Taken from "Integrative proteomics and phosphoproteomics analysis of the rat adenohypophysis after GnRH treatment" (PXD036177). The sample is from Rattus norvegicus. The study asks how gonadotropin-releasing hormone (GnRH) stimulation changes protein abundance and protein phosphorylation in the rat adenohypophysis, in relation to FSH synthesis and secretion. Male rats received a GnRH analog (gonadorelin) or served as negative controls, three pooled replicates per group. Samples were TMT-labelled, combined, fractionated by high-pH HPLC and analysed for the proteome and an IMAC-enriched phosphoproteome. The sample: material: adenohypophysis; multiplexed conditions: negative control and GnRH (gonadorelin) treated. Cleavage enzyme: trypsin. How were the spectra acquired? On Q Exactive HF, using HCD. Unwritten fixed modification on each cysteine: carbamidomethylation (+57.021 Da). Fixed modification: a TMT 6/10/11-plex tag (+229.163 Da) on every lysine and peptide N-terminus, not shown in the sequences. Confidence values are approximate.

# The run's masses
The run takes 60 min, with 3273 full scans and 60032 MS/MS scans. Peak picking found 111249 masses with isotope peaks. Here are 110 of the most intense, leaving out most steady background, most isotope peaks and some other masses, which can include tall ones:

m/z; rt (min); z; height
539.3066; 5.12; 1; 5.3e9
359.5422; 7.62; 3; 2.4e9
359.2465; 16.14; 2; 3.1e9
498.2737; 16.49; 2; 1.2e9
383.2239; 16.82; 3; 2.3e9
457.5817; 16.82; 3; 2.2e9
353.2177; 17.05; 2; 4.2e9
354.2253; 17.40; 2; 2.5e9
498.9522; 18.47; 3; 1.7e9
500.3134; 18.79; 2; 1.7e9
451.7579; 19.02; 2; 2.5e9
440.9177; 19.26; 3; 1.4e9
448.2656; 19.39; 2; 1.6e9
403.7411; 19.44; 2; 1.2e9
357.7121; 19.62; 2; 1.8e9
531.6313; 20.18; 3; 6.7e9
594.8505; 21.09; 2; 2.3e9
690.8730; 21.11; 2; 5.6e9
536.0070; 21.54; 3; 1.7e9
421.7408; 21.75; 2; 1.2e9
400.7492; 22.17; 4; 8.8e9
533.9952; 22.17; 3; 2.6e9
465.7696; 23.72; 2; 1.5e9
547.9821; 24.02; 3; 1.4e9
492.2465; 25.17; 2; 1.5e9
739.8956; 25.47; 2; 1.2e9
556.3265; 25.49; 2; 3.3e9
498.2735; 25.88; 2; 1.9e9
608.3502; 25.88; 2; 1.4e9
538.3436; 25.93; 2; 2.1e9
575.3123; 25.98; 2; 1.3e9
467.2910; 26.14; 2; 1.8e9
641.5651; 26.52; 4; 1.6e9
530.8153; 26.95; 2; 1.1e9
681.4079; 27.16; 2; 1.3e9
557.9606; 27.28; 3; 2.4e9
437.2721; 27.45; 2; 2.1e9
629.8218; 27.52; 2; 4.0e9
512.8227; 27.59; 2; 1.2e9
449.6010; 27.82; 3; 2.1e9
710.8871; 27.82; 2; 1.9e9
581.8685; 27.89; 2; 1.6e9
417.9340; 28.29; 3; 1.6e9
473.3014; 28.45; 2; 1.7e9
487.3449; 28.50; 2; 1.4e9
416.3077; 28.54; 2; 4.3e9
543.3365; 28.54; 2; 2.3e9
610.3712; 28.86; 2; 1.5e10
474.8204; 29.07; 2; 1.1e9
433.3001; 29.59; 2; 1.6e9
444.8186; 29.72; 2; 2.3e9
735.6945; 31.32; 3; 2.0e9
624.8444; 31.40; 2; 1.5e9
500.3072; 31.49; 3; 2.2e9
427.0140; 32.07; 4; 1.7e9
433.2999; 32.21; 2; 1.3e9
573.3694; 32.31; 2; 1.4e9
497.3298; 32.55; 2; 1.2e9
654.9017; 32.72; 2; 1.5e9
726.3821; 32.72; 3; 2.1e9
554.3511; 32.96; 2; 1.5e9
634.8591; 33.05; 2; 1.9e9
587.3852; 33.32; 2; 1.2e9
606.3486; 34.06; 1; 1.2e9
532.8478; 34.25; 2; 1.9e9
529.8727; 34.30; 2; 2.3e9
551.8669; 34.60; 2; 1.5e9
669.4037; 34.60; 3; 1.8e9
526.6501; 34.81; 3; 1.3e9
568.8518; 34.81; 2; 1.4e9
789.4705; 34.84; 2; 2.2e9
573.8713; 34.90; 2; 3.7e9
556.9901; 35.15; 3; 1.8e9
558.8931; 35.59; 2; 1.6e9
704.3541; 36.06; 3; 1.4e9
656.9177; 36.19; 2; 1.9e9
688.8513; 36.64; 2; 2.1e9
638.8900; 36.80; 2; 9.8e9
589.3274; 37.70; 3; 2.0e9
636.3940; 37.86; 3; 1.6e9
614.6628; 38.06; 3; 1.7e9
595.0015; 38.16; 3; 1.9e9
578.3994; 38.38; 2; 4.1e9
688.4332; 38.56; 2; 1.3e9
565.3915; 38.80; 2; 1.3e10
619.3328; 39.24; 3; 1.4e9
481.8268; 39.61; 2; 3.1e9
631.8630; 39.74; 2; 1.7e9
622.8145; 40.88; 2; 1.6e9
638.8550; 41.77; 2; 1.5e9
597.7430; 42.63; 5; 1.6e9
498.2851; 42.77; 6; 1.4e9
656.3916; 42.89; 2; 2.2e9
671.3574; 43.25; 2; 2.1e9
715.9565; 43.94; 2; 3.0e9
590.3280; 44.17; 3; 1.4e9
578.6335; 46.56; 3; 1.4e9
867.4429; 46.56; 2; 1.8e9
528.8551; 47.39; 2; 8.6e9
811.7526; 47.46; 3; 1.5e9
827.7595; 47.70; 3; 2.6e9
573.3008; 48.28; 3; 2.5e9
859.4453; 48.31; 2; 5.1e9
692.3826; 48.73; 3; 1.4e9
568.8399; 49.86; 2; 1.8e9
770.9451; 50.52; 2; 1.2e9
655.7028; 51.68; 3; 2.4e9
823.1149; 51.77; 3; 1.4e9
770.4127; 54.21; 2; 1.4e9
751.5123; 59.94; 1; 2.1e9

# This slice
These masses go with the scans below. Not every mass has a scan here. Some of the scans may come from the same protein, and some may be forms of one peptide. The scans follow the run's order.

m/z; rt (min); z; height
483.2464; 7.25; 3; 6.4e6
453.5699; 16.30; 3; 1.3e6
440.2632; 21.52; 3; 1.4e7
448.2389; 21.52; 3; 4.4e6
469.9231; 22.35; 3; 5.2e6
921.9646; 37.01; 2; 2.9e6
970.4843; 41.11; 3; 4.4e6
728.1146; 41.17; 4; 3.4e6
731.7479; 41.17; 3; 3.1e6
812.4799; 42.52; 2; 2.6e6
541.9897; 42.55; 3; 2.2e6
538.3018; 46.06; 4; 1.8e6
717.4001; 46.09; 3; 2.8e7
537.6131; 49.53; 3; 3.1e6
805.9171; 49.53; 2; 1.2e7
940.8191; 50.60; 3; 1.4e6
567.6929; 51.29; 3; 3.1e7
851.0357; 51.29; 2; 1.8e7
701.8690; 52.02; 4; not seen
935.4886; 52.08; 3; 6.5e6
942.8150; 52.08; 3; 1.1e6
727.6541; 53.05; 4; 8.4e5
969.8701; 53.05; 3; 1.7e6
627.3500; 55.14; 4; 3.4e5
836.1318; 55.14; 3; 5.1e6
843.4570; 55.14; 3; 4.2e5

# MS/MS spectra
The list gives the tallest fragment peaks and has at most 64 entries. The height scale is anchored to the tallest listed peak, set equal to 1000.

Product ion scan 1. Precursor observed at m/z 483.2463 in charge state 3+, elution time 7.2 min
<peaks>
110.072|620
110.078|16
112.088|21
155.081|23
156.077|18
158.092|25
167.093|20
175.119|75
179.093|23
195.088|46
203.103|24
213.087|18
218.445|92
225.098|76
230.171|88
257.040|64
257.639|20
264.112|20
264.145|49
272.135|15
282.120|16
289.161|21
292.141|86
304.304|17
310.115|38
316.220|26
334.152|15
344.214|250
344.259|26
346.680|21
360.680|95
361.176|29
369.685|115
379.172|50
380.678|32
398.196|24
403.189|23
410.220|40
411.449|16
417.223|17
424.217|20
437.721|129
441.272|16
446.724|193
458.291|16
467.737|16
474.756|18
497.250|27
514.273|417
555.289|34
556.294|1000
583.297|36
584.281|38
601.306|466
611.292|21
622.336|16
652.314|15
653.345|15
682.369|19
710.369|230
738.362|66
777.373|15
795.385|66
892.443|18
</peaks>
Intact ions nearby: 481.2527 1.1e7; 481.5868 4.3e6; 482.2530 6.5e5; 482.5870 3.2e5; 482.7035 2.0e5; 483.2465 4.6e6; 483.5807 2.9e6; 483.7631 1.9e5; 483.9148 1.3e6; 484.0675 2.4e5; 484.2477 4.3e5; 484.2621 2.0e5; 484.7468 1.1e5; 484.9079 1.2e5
Annotation:
175.119 y1
289.161 y2
417.223 y3
514.273 y4
257.639 y4++
601.306 y5
738.362 y6
369.685 y6++
795.385 y7
398.196 y7++
892.443 y8
446.724 y8++
344.214 b1
441.272 b2
556.294 b3
653.345 b4
710.369 b5
424.217 b6++
467.737 b7++
158.092 y1-NH3
272.135 y2-NH3
497.250 y4-NH3
583.297 y5-H2O
584.281 y5-NH3
360.680 y6-H2O++
361.176 y6-NH3++
777.373 y7-H2O
437.721 y8-H2O++
316.220 a1
682.369 a5
155.081 int PG
167.093 int GH-CO
195.088 int GH
213.087 int PD
225.098 int HS
264.112 int GHS-H2O
282.120 int GHS
292.141 int PGH
379.172 int PGHS
110.072 imm H
112.088 imm R-NH3
230.171 cleaved tag
Suggested sequence: NPDPGHSPQNR 0.99
Source protein: Papilin, proteoglycan-like sulfated glycoprotein (Papln, D3ZD40)

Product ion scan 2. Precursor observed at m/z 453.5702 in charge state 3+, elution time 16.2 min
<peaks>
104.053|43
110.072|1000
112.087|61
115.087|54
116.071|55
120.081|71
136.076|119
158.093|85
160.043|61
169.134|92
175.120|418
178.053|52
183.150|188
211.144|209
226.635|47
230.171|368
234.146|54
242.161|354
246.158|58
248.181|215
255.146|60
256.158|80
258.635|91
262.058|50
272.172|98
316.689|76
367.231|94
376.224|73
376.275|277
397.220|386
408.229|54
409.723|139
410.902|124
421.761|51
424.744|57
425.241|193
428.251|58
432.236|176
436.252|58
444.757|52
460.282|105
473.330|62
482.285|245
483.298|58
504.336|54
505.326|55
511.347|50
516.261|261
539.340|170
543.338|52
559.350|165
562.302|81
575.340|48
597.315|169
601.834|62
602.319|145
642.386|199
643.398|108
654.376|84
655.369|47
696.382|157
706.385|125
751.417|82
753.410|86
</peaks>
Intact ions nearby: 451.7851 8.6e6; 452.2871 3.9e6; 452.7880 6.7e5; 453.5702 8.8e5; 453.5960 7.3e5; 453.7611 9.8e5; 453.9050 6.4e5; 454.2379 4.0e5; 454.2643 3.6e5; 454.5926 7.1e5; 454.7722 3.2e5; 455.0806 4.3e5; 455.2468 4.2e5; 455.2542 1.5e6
Annotation:
175.120 y1
272.172 y2
516.261 y4
258.635 y4++
460.282 b2
559.350 b3
706.385 b4
158.093 y1-NH3
255.146 y2-NH3
226.635 y4-CH4SO++
642.386 b4-CH4SO
432.236 precursor-CH4SO+++
104.053 imm M
110.072 imm H
112.087 imm R-NH3
230.171 cleaved tag
Suggested sequence: MVVM(+15.99)HPM(+15.99)PR 0.98
Source protein: Multifunctional protein CAD (Cad, A0A8I5ZMM2)

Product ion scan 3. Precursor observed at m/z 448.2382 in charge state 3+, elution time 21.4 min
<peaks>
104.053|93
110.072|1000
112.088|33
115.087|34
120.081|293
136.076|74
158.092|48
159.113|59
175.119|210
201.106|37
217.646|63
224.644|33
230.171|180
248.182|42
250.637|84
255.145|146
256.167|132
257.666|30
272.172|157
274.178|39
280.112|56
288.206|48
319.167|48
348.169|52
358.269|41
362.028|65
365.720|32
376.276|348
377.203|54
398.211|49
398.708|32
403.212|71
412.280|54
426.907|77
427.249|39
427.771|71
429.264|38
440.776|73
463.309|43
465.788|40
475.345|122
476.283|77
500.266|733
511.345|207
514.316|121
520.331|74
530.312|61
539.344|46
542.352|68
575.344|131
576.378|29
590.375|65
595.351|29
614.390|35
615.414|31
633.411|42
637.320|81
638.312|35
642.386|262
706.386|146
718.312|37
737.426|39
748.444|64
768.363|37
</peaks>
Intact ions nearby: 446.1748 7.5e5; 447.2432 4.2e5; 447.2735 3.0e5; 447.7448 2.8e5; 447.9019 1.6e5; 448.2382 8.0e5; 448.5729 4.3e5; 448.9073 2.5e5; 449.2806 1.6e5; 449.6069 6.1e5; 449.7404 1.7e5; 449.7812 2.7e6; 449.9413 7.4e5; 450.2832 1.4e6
Relative to scan 2, the neutral mass is about 16.00 Da lighter. Recurring here: that scan's b4, y1 and y2. Moved by the same mass, divided by the ion's charge: scan 2's y4 to 500.266, y4++ to 250.637.
Annotation:
175.119 y1
272.172 y2
403.212 y3
500.266 y4
250.637 y4++
637.320 y5
319.167 y5++
768.363 y6
377.203 b1
575.344 b3
706.386 b4
158.092 y1-NH3
255.145 y2-NH3
412.280 b2-CH4SO
511.345 b3-CH4SO
642.386 b4-CH4SO
426.907 precursor-CH4SO+++
104.053 imm M
110.072 imm H
112.088 imm R-NH3
230.171 cleaved tag
Suggested sequence: M(+15.99)VVMHPMPR 0.99
Source protein: Multifunctional protein CAD (Cad, A0A8I5ZMM2)

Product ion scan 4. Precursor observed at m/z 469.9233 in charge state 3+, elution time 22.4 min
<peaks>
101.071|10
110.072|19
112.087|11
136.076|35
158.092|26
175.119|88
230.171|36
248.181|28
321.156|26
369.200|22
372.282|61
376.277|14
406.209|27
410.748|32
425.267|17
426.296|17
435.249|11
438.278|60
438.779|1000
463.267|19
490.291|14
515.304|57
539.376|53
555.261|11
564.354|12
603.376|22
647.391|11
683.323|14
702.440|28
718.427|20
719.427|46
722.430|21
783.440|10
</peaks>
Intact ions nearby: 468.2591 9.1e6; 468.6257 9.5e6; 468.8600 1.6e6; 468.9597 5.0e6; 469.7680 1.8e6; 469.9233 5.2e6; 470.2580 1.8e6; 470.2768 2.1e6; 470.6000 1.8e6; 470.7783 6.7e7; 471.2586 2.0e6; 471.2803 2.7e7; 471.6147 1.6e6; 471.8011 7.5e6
Annotation:
175.119 y1
369.200 y3
555.261 y5
683.323 y6
515.304 b3
158.092 y1-NH3
101.071 imm Q
110.072 imm H
112.087 imm R-NH3
230.171 cleaved tag
Suggested sequence: N(+0.98)GLPIQADGHR 0.65; or none of these 0.35
Source protein: Papilin, proteoglycan-like sulfated glycoprotein (Papln, D3ZD40), if the peptide is right

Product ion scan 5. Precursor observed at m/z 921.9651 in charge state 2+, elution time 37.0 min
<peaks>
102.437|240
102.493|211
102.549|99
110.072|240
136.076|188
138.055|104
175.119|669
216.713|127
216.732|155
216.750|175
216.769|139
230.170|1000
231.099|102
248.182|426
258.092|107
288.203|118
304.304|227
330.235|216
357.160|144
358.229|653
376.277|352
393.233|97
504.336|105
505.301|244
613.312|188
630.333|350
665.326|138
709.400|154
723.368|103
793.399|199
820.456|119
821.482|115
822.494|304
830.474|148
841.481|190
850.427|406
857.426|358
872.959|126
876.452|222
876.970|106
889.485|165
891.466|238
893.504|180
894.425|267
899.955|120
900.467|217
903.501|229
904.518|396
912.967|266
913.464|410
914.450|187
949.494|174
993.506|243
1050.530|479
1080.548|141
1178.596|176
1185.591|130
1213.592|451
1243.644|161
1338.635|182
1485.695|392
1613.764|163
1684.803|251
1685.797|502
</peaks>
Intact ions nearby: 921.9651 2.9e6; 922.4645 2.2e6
Annotation:
175.119 y1
630.333 y5
850.427 y7
949.494 y8
1178.596 y10
1338.635 y11
1485.695 y12
358.229 b1
505.301 b2
665.326 b3
793.399 b4
894.425 b5
993.506 b6
1050.530 b7
1213.592 b8
613.312 y5-NH3
330.235 a1
1185.591 a8
912.967 precursor-H2O++
913.464 precursor-NH3++
258.092 int PC
357.160 int PCV
136.076 imm Y
230.170 cleaved tag
Suggested sequence: QFCQTVGYPCVVR 0.99
Source protein: Multifunctional protein CAD (Cad, A0A8I5ZMM2)

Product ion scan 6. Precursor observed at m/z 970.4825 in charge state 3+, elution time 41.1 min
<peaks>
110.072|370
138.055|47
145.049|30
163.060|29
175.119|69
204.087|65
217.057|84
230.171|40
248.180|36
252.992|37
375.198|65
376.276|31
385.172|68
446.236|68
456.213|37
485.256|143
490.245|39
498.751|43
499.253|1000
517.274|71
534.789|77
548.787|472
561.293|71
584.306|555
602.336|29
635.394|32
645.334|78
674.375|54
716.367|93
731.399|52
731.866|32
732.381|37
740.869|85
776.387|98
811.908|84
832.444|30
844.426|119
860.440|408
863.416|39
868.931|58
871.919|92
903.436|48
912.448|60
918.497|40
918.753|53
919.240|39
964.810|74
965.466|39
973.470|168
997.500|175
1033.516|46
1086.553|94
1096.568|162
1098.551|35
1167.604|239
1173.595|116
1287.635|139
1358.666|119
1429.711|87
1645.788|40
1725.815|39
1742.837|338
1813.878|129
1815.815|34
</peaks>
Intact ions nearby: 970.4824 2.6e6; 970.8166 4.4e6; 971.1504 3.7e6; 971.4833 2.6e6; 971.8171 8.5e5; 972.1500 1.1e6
Annotation:
175.119 y1
375.198 y3
446.236 y4
517.274 y5
645.334 y6
716.367 y7
844.426 y8
973.470 y9
1086.553 y10
1173.595 y11
1287.635 y12
1358.666 y13
1429.711 y14
1645.788 y16
1742.837 y17
871.919 y17++
1813.878 y18
561.293 b3
674.375 b4
731.399 b5
860.440 b6
997.500 b7
499.253 b7++
1096.568 b8
548.787 b8++
1167.604 b9
584.306 b9++
740.869 b12++
776.387 b13++
811.908 b14++
868.931 b15++
912.448 b16++
1033.516 b18++
1725.815 y17-NH3
863.416 y17-NH3++
490.245 b7-H2O++
731.866 b12-H2O++
903.436 b16-H2O++
832.444 a6
964.810 precursor-NH3+++
385.172 int APSE
456.213 int PSEAA
110.072 imm H
230.171 cleaved tag
Suggested sequence: MAEIGEHVAPSEAANSLEQAQAAAER 0.99
Source protein: Multifunctional protein CAD (Cad, A0A8I5ZMM2)

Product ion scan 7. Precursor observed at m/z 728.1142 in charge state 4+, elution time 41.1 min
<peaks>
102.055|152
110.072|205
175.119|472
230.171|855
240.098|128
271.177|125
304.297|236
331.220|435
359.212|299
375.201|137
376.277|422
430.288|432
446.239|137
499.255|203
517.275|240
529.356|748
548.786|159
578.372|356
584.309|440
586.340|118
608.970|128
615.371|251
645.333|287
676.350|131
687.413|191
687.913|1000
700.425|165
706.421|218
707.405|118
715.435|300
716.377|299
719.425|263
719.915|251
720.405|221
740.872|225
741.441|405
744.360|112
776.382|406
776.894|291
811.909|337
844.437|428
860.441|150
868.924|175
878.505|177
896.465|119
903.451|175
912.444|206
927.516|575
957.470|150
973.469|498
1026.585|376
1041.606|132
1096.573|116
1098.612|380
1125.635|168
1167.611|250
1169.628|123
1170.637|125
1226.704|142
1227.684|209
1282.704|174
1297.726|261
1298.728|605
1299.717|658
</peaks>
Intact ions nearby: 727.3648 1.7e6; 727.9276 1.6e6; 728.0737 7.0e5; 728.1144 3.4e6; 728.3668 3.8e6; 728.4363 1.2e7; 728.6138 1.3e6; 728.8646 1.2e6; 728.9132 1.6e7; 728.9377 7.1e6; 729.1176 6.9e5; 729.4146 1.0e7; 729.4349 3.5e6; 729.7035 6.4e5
Same neutral mass as scan 6, at another charge and at about the same time. Shared peaks include that scan's y1, y3, y4, y5, y6, y7, y8 and y9.
Annotation:
175.119 y1
375.201 y3
446.239 y4
517.275 y5
645.333 y6
716.377 y7
844.437 y8
973.469 y9
860.441 b6
499.255 b7++
1096.573 b8
548.786 b8++
1167.611 b9
584.309 b9++
676.350 b11++
740.872 b12++
776.382 b13++
811.909 b14++
868.924 b15++
912.444 b16++
903.451 b16-H2O++
102.055 imm E
110.072 imm H
230.171 cleaved tag
Suggested sequence: MAEIGEHVAPSEAANSLEQAQAAAER 0.99
Source protein: Multifunctional protein CAD (Cad, A0A8I5ZMM2)

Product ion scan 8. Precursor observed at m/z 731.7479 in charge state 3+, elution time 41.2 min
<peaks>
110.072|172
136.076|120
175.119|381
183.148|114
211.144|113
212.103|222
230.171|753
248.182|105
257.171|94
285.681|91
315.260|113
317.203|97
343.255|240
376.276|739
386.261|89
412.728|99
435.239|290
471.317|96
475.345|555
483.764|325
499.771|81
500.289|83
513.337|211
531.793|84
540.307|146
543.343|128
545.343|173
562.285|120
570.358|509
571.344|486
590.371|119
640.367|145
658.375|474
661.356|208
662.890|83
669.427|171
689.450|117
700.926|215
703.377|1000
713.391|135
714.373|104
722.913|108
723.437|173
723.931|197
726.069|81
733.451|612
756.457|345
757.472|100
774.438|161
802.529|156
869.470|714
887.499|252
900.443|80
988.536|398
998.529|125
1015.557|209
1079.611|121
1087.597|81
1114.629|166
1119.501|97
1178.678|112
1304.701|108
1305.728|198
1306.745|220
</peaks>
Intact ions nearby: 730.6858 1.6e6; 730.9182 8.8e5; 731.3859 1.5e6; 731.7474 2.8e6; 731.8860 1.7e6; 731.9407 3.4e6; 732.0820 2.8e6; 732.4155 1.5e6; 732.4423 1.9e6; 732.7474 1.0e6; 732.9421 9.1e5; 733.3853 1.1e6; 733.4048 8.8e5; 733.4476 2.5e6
Annotation:
376.276 y1
513.337 y2
257.171 y2++
570.358 y3
285.681 y3++
669.427 y4
756.457 y5
887.499 y6
1015.557 y7
1114.629 y8
662.890 y10++
343.255 b1
658.375 b4
869.470 b6
1079.611 b8
1178.678 b9
1306.745 b10
998.529 y7-NH3
499.771 y7-NH3++
640.367 b4-H2O
315.260 a1
726.069 precursor-NH3+++
110.072 imm H
230.171 cleaved tag
Suggested sequence: INSNPNPLVQMSVGHK 0.98
Source protein: Extended synaptotagmin 2 (Esyt2, A0ABK0L8J3)

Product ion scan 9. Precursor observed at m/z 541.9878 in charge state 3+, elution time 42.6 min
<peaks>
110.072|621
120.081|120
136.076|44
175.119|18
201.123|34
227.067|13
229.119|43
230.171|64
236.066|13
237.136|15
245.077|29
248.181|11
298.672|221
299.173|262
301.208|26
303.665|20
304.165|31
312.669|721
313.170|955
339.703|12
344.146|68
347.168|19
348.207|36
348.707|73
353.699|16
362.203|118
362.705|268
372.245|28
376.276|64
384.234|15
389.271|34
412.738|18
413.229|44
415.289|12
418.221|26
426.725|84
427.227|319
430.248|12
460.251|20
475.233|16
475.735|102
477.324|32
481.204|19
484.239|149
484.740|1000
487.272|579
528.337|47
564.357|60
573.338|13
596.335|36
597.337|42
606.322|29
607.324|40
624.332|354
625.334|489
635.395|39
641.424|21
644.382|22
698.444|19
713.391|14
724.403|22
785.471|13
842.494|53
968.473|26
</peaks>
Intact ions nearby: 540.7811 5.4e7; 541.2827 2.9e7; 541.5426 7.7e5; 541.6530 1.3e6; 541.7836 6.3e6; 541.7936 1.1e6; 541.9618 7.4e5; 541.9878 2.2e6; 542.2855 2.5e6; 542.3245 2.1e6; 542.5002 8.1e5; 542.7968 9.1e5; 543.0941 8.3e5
Annotation:
376.276 y1
477.324 y2
564.357 y3
635.395 y4
301.208 b1
528.337 b4
641.424 b5
698.444 b6
785.471 b7
842.494 b8
120.081 imm F
230.171 cleaved tag
Suggested sequence: ALGGLGSGFASTK 0.90
Source protein: Multifunctional protein CAD (Cad, A0A8I5ZMM2)

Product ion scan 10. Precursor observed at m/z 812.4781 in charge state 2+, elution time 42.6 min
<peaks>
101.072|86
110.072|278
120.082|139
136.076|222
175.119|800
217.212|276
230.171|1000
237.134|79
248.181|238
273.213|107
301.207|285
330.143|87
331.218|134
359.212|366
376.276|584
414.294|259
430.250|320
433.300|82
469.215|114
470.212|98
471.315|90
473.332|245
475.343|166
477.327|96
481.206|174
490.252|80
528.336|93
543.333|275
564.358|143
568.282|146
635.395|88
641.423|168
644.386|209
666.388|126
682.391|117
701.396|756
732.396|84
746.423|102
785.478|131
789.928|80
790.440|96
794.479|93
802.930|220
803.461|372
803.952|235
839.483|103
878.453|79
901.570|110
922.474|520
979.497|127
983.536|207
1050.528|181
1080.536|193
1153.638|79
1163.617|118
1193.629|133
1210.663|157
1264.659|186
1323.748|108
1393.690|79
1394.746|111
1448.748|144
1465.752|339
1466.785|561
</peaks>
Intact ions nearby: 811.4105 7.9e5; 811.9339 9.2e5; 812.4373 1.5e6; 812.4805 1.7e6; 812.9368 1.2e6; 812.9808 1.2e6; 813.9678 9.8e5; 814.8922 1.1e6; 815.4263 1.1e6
Same neutral mass as scan 9, at another charge and at about the same time. The peaks in common include scan 9's b1, b4, b5, b7, y1, y2, y3 and y4.
Annotation:
376.276 y1
477.327 y2
564.358 y3
635.395 y4
839.483 y6
983.536 y8
1153.638 y10
1210.663 y11
1323.748 y12
301.207 b1
414.294 b2
471.315 b3
528.336 b4
641.423 b5
785.478 b7
1193.629 y11-NH3
273.213 a1
120.082 imm F
230.171 cleaved tag
Suggested sequence: ALGGLGSGFASTK 0.99
Source protein: Multifunctional protein CAD (Cad, A0A8I5ZMM2)

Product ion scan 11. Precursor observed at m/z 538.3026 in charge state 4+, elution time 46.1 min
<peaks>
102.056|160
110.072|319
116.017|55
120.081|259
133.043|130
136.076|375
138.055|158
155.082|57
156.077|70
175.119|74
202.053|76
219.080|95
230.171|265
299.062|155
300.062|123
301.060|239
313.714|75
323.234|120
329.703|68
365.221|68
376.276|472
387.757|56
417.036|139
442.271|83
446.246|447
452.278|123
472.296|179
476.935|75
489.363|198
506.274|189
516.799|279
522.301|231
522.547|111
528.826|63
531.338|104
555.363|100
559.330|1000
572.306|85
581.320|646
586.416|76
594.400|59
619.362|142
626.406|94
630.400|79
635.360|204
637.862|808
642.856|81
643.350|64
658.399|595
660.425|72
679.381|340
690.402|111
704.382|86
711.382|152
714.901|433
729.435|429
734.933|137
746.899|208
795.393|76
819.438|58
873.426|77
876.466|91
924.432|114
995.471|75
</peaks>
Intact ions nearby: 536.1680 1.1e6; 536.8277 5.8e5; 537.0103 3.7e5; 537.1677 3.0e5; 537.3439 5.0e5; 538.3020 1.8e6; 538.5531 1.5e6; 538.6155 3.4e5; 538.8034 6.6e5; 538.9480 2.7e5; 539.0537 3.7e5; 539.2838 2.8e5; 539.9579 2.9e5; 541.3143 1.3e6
Annotation:
376.276 y1
323.234 y3++
387.757 y4++
452.278 y5++
516.799 y6++
581.320 y7++
637.862 y8++
711.382 y9++
746.899 y10++
446.246 b2
559.330 b3
658.399 b4
729.435 b5
876.466 b6
679.381 y9-CH4SO++
714.901 y10-CH4SO++
531.338 a3
630.400 a4
522.301 precursor-CH4SO++++
219.080 int AM(+15.99)
102.056 imm E
230.171 cleaved tag
522.547 precursor-CH4SO++++ 13C
Suggested sequence: SELVAM(+15.99)LEEEELRK 0.98
Source protein: ADP-ribosylation factor-like protein 1 (Arl1, P61212)

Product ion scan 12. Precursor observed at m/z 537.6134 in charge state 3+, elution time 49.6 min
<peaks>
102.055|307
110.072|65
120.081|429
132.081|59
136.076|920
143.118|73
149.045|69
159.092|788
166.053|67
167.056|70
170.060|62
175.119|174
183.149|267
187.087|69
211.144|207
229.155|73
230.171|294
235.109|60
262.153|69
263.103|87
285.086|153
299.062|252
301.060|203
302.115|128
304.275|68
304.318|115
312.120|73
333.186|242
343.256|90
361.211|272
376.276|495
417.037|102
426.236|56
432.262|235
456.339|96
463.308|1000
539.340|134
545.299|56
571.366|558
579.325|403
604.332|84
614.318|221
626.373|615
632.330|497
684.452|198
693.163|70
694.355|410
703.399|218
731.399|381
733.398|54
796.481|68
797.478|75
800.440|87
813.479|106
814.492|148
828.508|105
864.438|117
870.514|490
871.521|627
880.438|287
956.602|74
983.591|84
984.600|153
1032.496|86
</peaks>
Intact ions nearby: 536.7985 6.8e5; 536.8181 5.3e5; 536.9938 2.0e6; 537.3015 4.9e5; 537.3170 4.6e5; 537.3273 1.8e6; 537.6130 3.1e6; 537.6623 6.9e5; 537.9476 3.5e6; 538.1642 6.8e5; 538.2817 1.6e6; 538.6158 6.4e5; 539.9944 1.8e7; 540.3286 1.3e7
Annotation:
175.119 y1
262.153 y2
333.186 y3
432.262 y4
579.325 y5
694.355 y6
880.438 y7
361.211 b1
545.299 b3
632.330 b4
731.399 b5
1032.496 b7
614.318 b4-H2O
604.332 a4
703.399 a5
120.081 imm F
159.092 imm W
230.171 cleaved tag
Suggested sequence: MPSSVWDFVASR 0.99
Source protein: Multifunctional protein CAD (Cad, A0A8I5ZMM2)

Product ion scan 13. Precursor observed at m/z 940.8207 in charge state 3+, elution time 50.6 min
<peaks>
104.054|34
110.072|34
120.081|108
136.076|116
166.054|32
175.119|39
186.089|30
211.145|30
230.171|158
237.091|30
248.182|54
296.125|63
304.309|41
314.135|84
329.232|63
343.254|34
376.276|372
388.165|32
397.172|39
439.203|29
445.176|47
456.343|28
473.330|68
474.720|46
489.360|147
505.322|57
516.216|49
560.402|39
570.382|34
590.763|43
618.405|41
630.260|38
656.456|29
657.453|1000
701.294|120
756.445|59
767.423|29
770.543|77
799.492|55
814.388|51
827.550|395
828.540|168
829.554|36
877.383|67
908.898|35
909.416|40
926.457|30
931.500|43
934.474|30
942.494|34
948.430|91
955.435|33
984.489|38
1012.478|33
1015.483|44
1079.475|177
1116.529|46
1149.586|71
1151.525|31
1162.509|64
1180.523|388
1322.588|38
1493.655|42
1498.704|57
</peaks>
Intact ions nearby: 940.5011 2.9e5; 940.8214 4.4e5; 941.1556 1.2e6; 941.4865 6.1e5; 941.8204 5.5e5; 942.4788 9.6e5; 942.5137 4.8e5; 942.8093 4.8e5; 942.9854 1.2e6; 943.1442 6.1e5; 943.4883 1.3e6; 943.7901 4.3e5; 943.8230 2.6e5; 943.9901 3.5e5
Annotation:
376.276 y1
489.360 y2
560.402 y3
657.453 y4
329.232 y4++
770.543 y5
827.550 y6
877.383 b5
948.430 b6
1079.475 b7
1180.523 b8
1493.655 b11
1015.483 b7-CH4SO
1116.529 b8-CH4SO
1162.509 b8-H2O
186.089 int AN
211.145 int LP
296.125 int PSE-H2O
314.135 int PSE
388.165 int MANA
445.176 int PSEM
516.216 int PSEMA
630.260 int PSEMAN
104.054 imm M
230.171 cleaved tag
Suggested sequence: QDM(+15.99)EQAMTPSEMANALGLPALK 0.99
Source protein: ADP-ribosylation factor-like protein 1 (Arl1, P61212)

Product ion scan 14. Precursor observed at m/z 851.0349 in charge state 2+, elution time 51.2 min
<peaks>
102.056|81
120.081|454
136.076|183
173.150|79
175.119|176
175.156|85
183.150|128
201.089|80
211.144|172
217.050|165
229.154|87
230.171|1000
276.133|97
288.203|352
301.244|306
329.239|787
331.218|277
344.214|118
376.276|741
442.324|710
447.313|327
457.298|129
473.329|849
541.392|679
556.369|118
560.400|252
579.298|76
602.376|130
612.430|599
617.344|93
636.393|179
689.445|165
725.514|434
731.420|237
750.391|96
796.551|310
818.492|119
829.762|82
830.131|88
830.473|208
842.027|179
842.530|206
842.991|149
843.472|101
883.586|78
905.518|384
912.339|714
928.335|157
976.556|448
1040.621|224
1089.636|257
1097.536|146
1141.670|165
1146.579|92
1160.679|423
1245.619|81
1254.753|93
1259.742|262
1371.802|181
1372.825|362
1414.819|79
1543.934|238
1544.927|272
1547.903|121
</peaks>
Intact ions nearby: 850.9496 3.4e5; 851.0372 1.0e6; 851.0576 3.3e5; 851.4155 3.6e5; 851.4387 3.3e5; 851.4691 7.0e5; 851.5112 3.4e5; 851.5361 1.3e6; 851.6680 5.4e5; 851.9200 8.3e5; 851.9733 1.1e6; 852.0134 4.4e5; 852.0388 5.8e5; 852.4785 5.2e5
Annotation:
376.276 y1
447.313 y2
560.400 y3
689.445 y4
818.492 y5
905.518 y6
976.556 y7
1089.636 y8
1160.679 y9
1259.742 y10
1372.825 y11
329.239 b1
442.324 b2
541.392 b3
612.430 b4
725.514 b5
796.551 b6
883.586 b7
1141.670 b9
1254.753 b10
301.244 a1
842.027 precursor-H2O++
102.056 imm E
230.171 cleaved tag
842.530 precursor-H2O++ 13C
Suggested sequence: VLVALASEELAK 0.99
Source protein: Extended synaptotagmin 2 (Esyt2, A0ABK0L8J3)

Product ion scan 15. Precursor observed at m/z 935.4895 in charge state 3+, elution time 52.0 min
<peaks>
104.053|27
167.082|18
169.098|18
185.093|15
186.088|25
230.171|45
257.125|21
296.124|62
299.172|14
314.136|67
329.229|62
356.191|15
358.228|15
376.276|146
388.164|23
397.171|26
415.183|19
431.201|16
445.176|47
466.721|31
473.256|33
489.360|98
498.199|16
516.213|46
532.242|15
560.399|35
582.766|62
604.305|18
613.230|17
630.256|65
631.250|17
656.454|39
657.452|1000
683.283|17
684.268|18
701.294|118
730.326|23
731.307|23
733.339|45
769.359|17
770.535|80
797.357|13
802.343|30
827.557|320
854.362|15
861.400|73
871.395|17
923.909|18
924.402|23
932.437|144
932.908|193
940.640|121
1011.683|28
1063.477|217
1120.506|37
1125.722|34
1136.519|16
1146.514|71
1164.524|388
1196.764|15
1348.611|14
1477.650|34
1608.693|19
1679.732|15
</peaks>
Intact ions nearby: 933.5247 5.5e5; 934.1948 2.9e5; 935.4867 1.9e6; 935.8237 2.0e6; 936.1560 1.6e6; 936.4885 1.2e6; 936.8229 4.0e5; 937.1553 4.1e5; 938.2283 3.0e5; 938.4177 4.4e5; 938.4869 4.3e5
Relative to scan 13, the neutral mass is about 15.99 Da lighter. Shared peaks include scan 13's y1, y2, y3, y4, y4++, y5 and y6. Moved by the same mass: scan 13's b5 to 861.400, b6 to 932.437, b7 to 1063.477, b8 to 1164.524, b11 to 1477.650.
Annotation:
376.276 y1
489.360 y2
560.399 y3
657.452 y4
329.229 y4++
770.535 y5
827.557 y6
940.640 y7
1011.683 y8
1125.722 y9
1196.764 y10
358.228 b1
473.256 b2
733.339 b4
861.400 b5
932.437 b6
1063.477 b7
1164.524 b8
1348.611 b10
1477.650 b11
1608.693 b12
1679.732 b13
1146.514 b8-H2O
167.082 int PS-H2O
169.098 int PA
185.093 int PS
186.088 int AN
257.125 int ANA
296.124 int PSE-H2O
299.172 int NAL
314.136 int PSE
356.191 int NALG
388.164 int MANA
415.183 int TPSE
445.176 int PSEM
516.213 int PSEMA
630.256 int PSEMAN
104.053 imm M
230.171 cleaved tag
Suggested sequence: QDMEQAMTPSEMANALGLPALK 0.99
Source protein: ADP-ribosylation factor-like protein 1 (Arl1, P61212)

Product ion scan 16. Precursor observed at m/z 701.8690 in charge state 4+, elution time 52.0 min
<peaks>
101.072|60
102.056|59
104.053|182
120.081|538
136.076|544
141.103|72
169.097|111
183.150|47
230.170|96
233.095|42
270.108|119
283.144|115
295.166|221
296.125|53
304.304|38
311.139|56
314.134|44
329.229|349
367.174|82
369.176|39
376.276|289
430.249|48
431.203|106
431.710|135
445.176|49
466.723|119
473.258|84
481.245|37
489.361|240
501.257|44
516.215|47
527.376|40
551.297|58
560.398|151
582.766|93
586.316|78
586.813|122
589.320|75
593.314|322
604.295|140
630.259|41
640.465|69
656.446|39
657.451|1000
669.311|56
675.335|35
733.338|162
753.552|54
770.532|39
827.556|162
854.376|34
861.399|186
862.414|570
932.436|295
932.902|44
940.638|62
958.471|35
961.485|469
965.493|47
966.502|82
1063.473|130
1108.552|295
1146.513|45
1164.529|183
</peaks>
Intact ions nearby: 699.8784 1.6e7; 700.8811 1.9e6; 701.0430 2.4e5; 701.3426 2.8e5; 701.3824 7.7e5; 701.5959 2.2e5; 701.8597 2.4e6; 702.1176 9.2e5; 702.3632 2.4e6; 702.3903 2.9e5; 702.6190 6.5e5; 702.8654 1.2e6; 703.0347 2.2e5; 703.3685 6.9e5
Same neutral mass as scan 15, at another charge and at about the same time. Shared peaks include scan 15's y1, y2, y3, y4, y4++, y5, y6 and y7.
Annotation:
376.276 y1
489.361 y2
560.398 y3
657.451 y4
329.229 y4++
770.532 y5
827.556 y6
940.638 y7
473.258 b2
604.295 b3
733.338 b4
861.399 b5
932.436 b6
1063.473 b7
1164.529 b8
1146.513 b8-H2O
296.125 int PSE-H2O
314.134 int PSE
445.176 int PSEM
516.215 int PSEMA
630.259 int PSEMAN
101.072 imm Q
102.056 imm E
104.053 imm M
230.170 cleaved tag
Suggested sequence: QDMEQAMTPSEMANALGLPALK 0.99
Source protein: ADP-ribosylation factor-like protein 1 (Arl1, P61212)

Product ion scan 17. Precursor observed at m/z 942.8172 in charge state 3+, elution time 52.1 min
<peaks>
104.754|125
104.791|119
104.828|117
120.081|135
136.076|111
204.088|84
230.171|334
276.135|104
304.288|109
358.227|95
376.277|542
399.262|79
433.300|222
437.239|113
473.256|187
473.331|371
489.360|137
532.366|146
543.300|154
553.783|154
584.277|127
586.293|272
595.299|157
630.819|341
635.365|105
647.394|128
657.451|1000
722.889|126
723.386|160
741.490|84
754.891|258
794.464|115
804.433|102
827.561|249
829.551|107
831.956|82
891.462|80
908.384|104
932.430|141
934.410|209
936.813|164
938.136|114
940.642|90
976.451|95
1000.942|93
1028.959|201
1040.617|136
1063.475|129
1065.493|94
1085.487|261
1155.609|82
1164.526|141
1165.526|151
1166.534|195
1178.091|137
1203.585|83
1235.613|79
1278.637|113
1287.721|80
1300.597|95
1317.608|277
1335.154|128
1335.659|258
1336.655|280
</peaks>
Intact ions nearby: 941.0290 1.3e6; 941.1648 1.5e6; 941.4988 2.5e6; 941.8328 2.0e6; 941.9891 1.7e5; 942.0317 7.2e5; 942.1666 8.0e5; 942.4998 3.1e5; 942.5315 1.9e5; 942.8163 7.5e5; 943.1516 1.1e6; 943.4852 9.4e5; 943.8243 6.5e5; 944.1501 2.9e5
Annotation:
376.277 y1
489.360 y2
657.451 y4
827.561 y6
940.642 y7
831.956 y14++
358.227 b1
473.256 b2
932.430 b6
1063.475 b7
1164.526 b8
586.293 b3-H2O
936.813 precursor-H2O+++
230.171 cleaved tag
1165.526 b8 13C
1166.534 b8 13C2
Suggested sequence: QDMEQAMTPSEMANALGLPALK with a sodium ion in place of a proton (+21.982 Da); the site is not settled 0.40; or none of these 0.60
Source protein: ADP-ribosylation factor-like protein 1 (Arl1, P61212), if the peptide is right

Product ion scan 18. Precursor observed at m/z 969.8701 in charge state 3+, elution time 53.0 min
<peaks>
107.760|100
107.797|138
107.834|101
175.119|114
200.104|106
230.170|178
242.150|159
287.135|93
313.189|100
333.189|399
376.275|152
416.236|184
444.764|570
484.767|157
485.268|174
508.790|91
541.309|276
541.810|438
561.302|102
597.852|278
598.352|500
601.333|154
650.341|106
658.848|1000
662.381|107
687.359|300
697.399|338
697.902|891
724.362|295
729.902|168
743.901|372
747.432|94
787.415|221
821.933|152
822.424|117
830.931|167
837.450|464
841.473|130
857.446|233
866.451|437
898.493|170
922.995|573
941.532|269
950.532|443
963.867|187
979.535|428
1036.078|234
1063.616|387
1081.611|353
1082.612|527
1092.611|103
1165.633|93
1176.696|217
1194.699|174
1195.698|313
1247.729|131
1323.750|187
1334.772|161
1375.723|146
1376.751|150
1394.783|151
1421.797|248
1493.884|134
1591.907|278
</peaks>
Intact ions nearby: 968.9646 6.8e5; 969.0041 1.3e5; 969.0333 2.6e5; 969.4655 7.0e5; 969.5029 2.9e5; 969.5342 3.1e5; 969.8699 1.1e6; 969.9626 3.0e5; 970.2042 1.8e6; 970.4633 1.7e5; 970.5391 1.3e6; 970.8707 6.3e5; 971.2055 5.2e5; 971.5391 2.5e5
Annotation:
175.119 y1
333.189 y3
561.302 y5
724.362 y6
837.450 y7
950.532 y8
1063.616 y9
1176.696 y10
1247.729 y11
1334.772 y12
1421.797 y13
1591.907 y15
416.236 b2
444.764 b4++
508.790 b5++
601.333 b7++
658.848 b8++
687.359 b9++
743.901 b10++
787.415 b11++
830.931 b12++
866.451 b13++
922.995 b14++
979.535 b15++
1036.078 b16++
1092.611 b17++
821.933 b12-H2O++
822.424 b12-NH3++
857.446 b13-H2O++
1165.633 b18-NH3++
963.867 precursor-H2O+++
200.104 int QA
230.170 cleaved tag
Suggested sequence: ADKDQANDGLSSALLILYLDSAR 0.99
Source protein: Extended synaptotagmin 2 (Esyt2, A0ABK0L8J3)

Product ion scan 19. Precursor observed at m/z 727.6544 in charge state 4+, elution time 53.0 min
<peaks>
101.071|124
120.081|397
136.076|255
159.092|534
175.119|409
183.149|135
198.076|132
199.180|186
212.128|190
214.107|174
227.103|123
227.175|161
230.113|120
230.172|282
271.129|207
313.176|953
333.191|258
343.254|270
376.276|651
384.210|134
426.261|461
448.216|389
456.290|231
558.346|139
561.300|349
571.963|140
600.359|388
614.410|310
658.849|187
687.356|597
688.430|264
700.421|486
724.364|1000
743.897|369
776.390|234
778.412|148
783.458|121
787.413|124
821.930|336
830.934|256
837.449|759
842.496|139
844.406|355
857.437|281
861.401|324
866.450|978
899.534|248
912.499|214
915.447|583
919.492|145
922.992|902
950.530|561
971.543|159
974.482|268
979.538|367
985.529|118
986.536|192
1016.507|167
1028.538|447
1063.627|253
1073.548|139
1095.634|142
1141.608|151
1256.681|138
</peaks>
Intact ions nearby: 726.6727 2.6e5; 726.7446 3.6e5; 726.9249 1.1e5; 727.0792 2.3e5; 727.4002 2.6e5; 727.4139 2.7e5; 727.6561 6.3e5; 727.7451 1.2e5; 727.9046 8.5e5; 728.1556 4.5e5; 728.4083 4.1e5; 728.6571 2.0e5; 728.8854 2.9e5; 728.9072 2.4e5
The same neutral mass as scan 18, at another charge and at about the same time. Shared peaks include that scan's b15++, y1, y3, y5, y6, y7, y8 and y9.
Annotation:
175.119 y1
333.191 y3
448.216 y4
561.300 y5
724.364 y6
837.449 y7
950.530 y8
1063.627 y9
658.849 b8++
687.356 b9++
743.897 b10++
787.413 b11++
830.934 b12++
866.450 b13++
922.992 b14++
979.538 b15++
778.412 b11-H2O++
821.930 b12-H2O++
857.437 b13-H2O++
199.180 int LL-CO
227.175 int LL
101.071 imm Q
136.076 imm Y
230.172 cleaved tag
Suggested sequence: ADKDQANDGLSSALLILYLDSAR 0.99
Source protein: Extended synaptotagmin 2 (Esyt2, A0ABK0L8J3)

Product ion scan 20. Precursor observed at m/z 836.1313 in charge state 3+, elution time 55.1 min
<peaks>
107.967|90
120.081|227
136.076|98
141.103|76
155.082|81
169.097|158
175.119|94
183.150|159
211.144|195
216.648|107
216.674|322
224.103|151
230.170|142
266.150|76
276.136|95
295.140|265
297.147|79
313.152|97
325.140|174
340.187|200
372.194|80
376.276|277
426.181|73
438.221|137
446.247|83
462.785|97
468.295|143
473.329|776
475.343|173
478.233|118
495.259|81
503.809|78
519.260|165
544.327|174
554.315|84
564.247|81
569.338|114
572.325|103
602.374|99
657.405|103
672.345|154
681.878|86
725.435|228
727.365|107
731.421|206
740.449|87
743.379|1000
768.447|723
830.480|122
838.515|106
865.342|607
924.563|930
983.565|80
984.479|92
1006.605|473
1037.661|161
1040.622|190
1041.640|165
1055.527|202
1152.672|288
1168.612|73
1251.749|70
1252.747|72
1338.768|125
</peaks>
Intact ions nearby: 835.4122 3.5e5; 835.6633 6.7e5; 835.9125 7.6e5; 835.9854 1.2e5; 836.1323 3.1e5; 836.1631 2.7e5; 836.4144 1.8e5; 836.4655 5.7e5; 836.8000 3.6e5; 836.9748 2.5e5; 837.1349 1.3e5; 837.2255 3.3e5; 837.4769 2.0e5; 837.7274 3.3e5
Annotation:
175.119 y1
544.327 y5
657.405 y6
924.563 y9
462.785 y9++
1037.661 y10
1152.672 y11
1251.749 y12
1338.768 y13
446.247 b2
672.345 b4
743.379 b5
984.479 b8
1055.527 b9
1168.612 b10
313.152 int APGS
230.170 cleaved tag
1252.747 y12 13C
Suggested sequence: SEPEAPGSALSVDLPGLLGQLAR 0.99
Source protein: Extended synaptotagmin 2 (Esyt2, A0ABK0L8J3)

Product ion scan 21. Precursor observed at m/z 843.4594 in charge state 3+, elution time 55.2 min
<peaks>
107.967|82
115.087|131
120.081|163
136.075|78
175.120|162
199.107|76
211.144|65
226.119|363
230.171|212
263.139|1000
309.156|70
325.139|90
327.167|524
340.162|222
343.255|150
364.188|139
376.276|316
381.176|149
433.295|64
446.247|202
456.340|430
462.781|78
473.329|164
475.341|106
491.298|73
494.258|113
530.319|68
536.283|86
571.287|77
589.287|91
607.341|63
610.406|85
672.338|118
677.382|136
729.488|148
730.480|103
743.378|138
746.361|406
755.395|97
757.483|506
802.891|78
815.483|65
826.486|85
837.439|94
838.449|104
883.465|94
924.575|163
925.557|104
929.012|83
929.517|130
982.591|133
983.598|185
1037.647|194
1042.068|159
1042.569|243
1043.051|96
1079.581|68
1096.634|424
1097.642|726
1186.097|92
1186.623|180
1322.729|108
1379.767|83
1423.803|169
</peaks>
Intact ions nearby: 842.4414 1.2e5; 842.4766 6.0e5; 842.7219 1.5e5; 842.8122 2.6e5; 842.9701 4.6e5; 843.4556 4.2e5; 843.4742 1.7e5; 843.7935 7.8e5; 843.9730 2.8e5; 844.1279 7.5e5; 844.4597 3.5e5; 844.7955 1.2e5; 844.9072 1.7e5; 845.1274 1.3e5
Annotation:
175.120 y1
924.575 y9
462.781 y9++
1037.647 y10
929.012 y19++
1042.068 y21++
446.247 b2
672.338 b4
743.378 b5
837.439 precursor-H2O+++
230.171 cleaved tag
929.517 y19++ 13C
1042.569 y21++ 13C
Suggested sequence: SEPEAPGSALSVDLPGLLGQLAR, carrying a sodium ion in place of a proton (+21.982 Da) at an undetermined site 0.40; or none of these 0.60
Source protein: Extended synaptotagmin 2 (Esyt2, A0ABK0L8J3), if the peptide is right

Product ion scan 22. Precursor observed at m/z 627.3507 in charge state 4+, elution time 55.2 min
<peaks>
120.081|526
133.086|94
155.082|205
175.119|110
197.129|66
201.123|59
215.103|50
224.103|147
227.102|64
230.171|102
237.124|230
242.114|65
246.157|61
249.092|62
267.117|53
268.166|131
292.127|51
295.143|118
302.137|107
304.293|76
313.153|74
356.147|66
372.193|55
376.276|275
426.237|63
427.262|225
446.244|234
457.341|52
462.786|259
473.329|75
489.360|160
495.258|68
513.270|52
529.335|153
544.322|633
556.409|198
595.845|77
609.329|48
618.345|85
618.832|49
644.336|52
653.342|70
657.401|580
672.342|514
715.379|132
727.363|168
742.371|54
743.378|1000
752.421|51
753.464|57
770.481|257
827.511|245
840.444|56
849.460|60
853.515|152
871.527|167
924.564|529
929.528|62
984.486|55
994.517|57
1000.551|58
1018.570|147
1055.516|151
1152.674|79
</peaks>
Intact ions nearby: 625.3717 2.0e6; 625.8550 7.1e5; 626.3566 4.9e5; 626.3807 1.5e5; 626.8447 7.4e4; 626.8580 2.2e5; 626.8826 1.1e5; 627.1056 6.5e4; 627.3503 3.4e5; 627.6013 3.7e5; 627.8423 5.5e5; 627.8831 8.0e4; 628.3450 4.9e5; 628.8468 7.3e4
Same neutral mass as scan 20, at another charge and at about the same time. Recurring here: scan 20's b8, b9, y1, y5, y6, y9, y9++ and y11.
Annotation:
175.119 y1
246.157 y2
544.322 y5
657.401 y6
770.481 y7
827.511 y8
924.564 y9
462.786 y9++
1152.674 y11
446.244 b2
672.342 b4
743.378 b5
984.486 b8
1055.516 b9
753.464 y7-NH3
715.379 a5
155.082 int PG
201.123 int LS
215.103 int VD
224.103 int PGS-H2O
227.102 int EP
242.114 int PGS
268.166 int LPG
302.137 int SVD
313.153 int APGS
356.147 int EPE
426.237 int PGSAL
513.270 int PGSALS
230.171 cleaved tag
Suggested sequence: SEPEAPGSALSVDLPGLLGQLAR 0.99
Source protein: Extended synaptotagmin 2 (Esyt2, A0ABK0L8J3)

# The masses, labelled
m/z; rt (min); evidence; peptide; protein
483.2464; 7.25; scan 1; NPDPGHSPQNR; Papln
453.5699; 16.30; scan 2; MVVM(+15.99)HPM(+15.99)PR; Cad
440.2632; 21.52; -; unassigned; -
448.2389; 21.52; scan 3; M(+15.99)VVMHPMPR; Cad
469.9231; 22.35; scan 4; N(+0.98)GLPIQADGHR (uncertain); Papln, if the peptide is right
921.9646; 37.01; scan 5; QFCQTVGYPCVVR; Cad
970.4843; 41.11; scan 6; MAEIGEHVAPSEAANSLEQAQAAAER; Cad
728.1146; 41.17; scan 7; MAEIGEHVAPSEAANSLEQAQAAAER; Cad
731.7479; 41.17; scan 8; INSNPNPLVQMSVGHK; Esyt2
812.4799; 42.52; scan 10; ALGGLGSGFASTK; Cad
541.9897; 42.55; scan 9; ALGGLGSGFASTK; Cad
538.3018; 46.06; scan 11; SELVAM(+15.99)LEEEELRK; Arl1
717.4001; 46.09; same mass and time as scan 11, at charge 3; SELVAM(+15.99)LEEEELRK; Arl1
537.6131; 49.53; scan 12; MPSSVWDFVASR; Cad
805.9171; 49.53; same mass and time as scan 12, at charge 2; MPSSVWDFVASR; Cad
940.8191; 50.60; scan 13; QDM(+15.99)EQAMTPSEMANALGLPALK; Arl1
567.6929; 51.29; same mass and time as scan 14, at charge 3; VLVALASEELAK; Esyt2
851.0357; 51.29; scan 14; VLVALASEELAK; Esyt2
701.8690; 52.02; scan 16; QDMEQAMTPSEMANALGLPALK; Arl1
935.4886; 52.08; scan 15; QDMEQAMTPSEMANALGLPALK; Arl1
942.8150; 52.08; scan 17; QDMEQAMTPSEMANALGLPALK, carrying a sodium ion in place of a proton (+21.982 Da) at an undetermined site (only a guess); Arl1, if the peptide is right
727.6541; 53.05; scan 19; ADKDQANDGLSSALLILYLDSAR; Esyt2
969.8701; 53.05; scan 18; ADKDQANDGLSSALLILYLDSAR; Esyt2
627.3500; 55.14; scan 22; SEPEAPGSALSVDLPGLLGQLAR; Esyt2
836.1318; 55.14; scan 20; SEPEAPGSALSVDLPGLLGQLAR; Esyt2
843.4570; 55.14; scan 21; SEPEAPGSALSVDLPGLLGQLAR with a sodium ion in place of a proton (+21.982 Da); the site is not settled (only a guess); Esyt2, if the peptide is right

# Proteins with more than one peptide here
- Scans 2, 3, 5, 6, 7, 9, 10 and 12: 5 peptides of Multifunctional protein CAD (Cad, A0A8I5ZMM2). These scans cover residues 601-626, 638-650, 1155-1167, 2207-2218 and 2275-2283 of its 2321 residues.
- Scans 8, 14, 18, 19, 20 and 22: 4 peptides of Extended synaptotagmin 2 (Esyt2, A0ABK0L8J3). These scans cover residues 20-42, 448-470, 533-548 and 870-881 of its 900 residues. Scan 21 may belong here too.
- Scans 11, 13, 15 and 16: 2 peptides of ADP-ribosylation factor-like protein 1 (Arl1, P61212). These scans cover residues 105-118 and 128-149 of its 181 residues. Scan 17 may belong here too.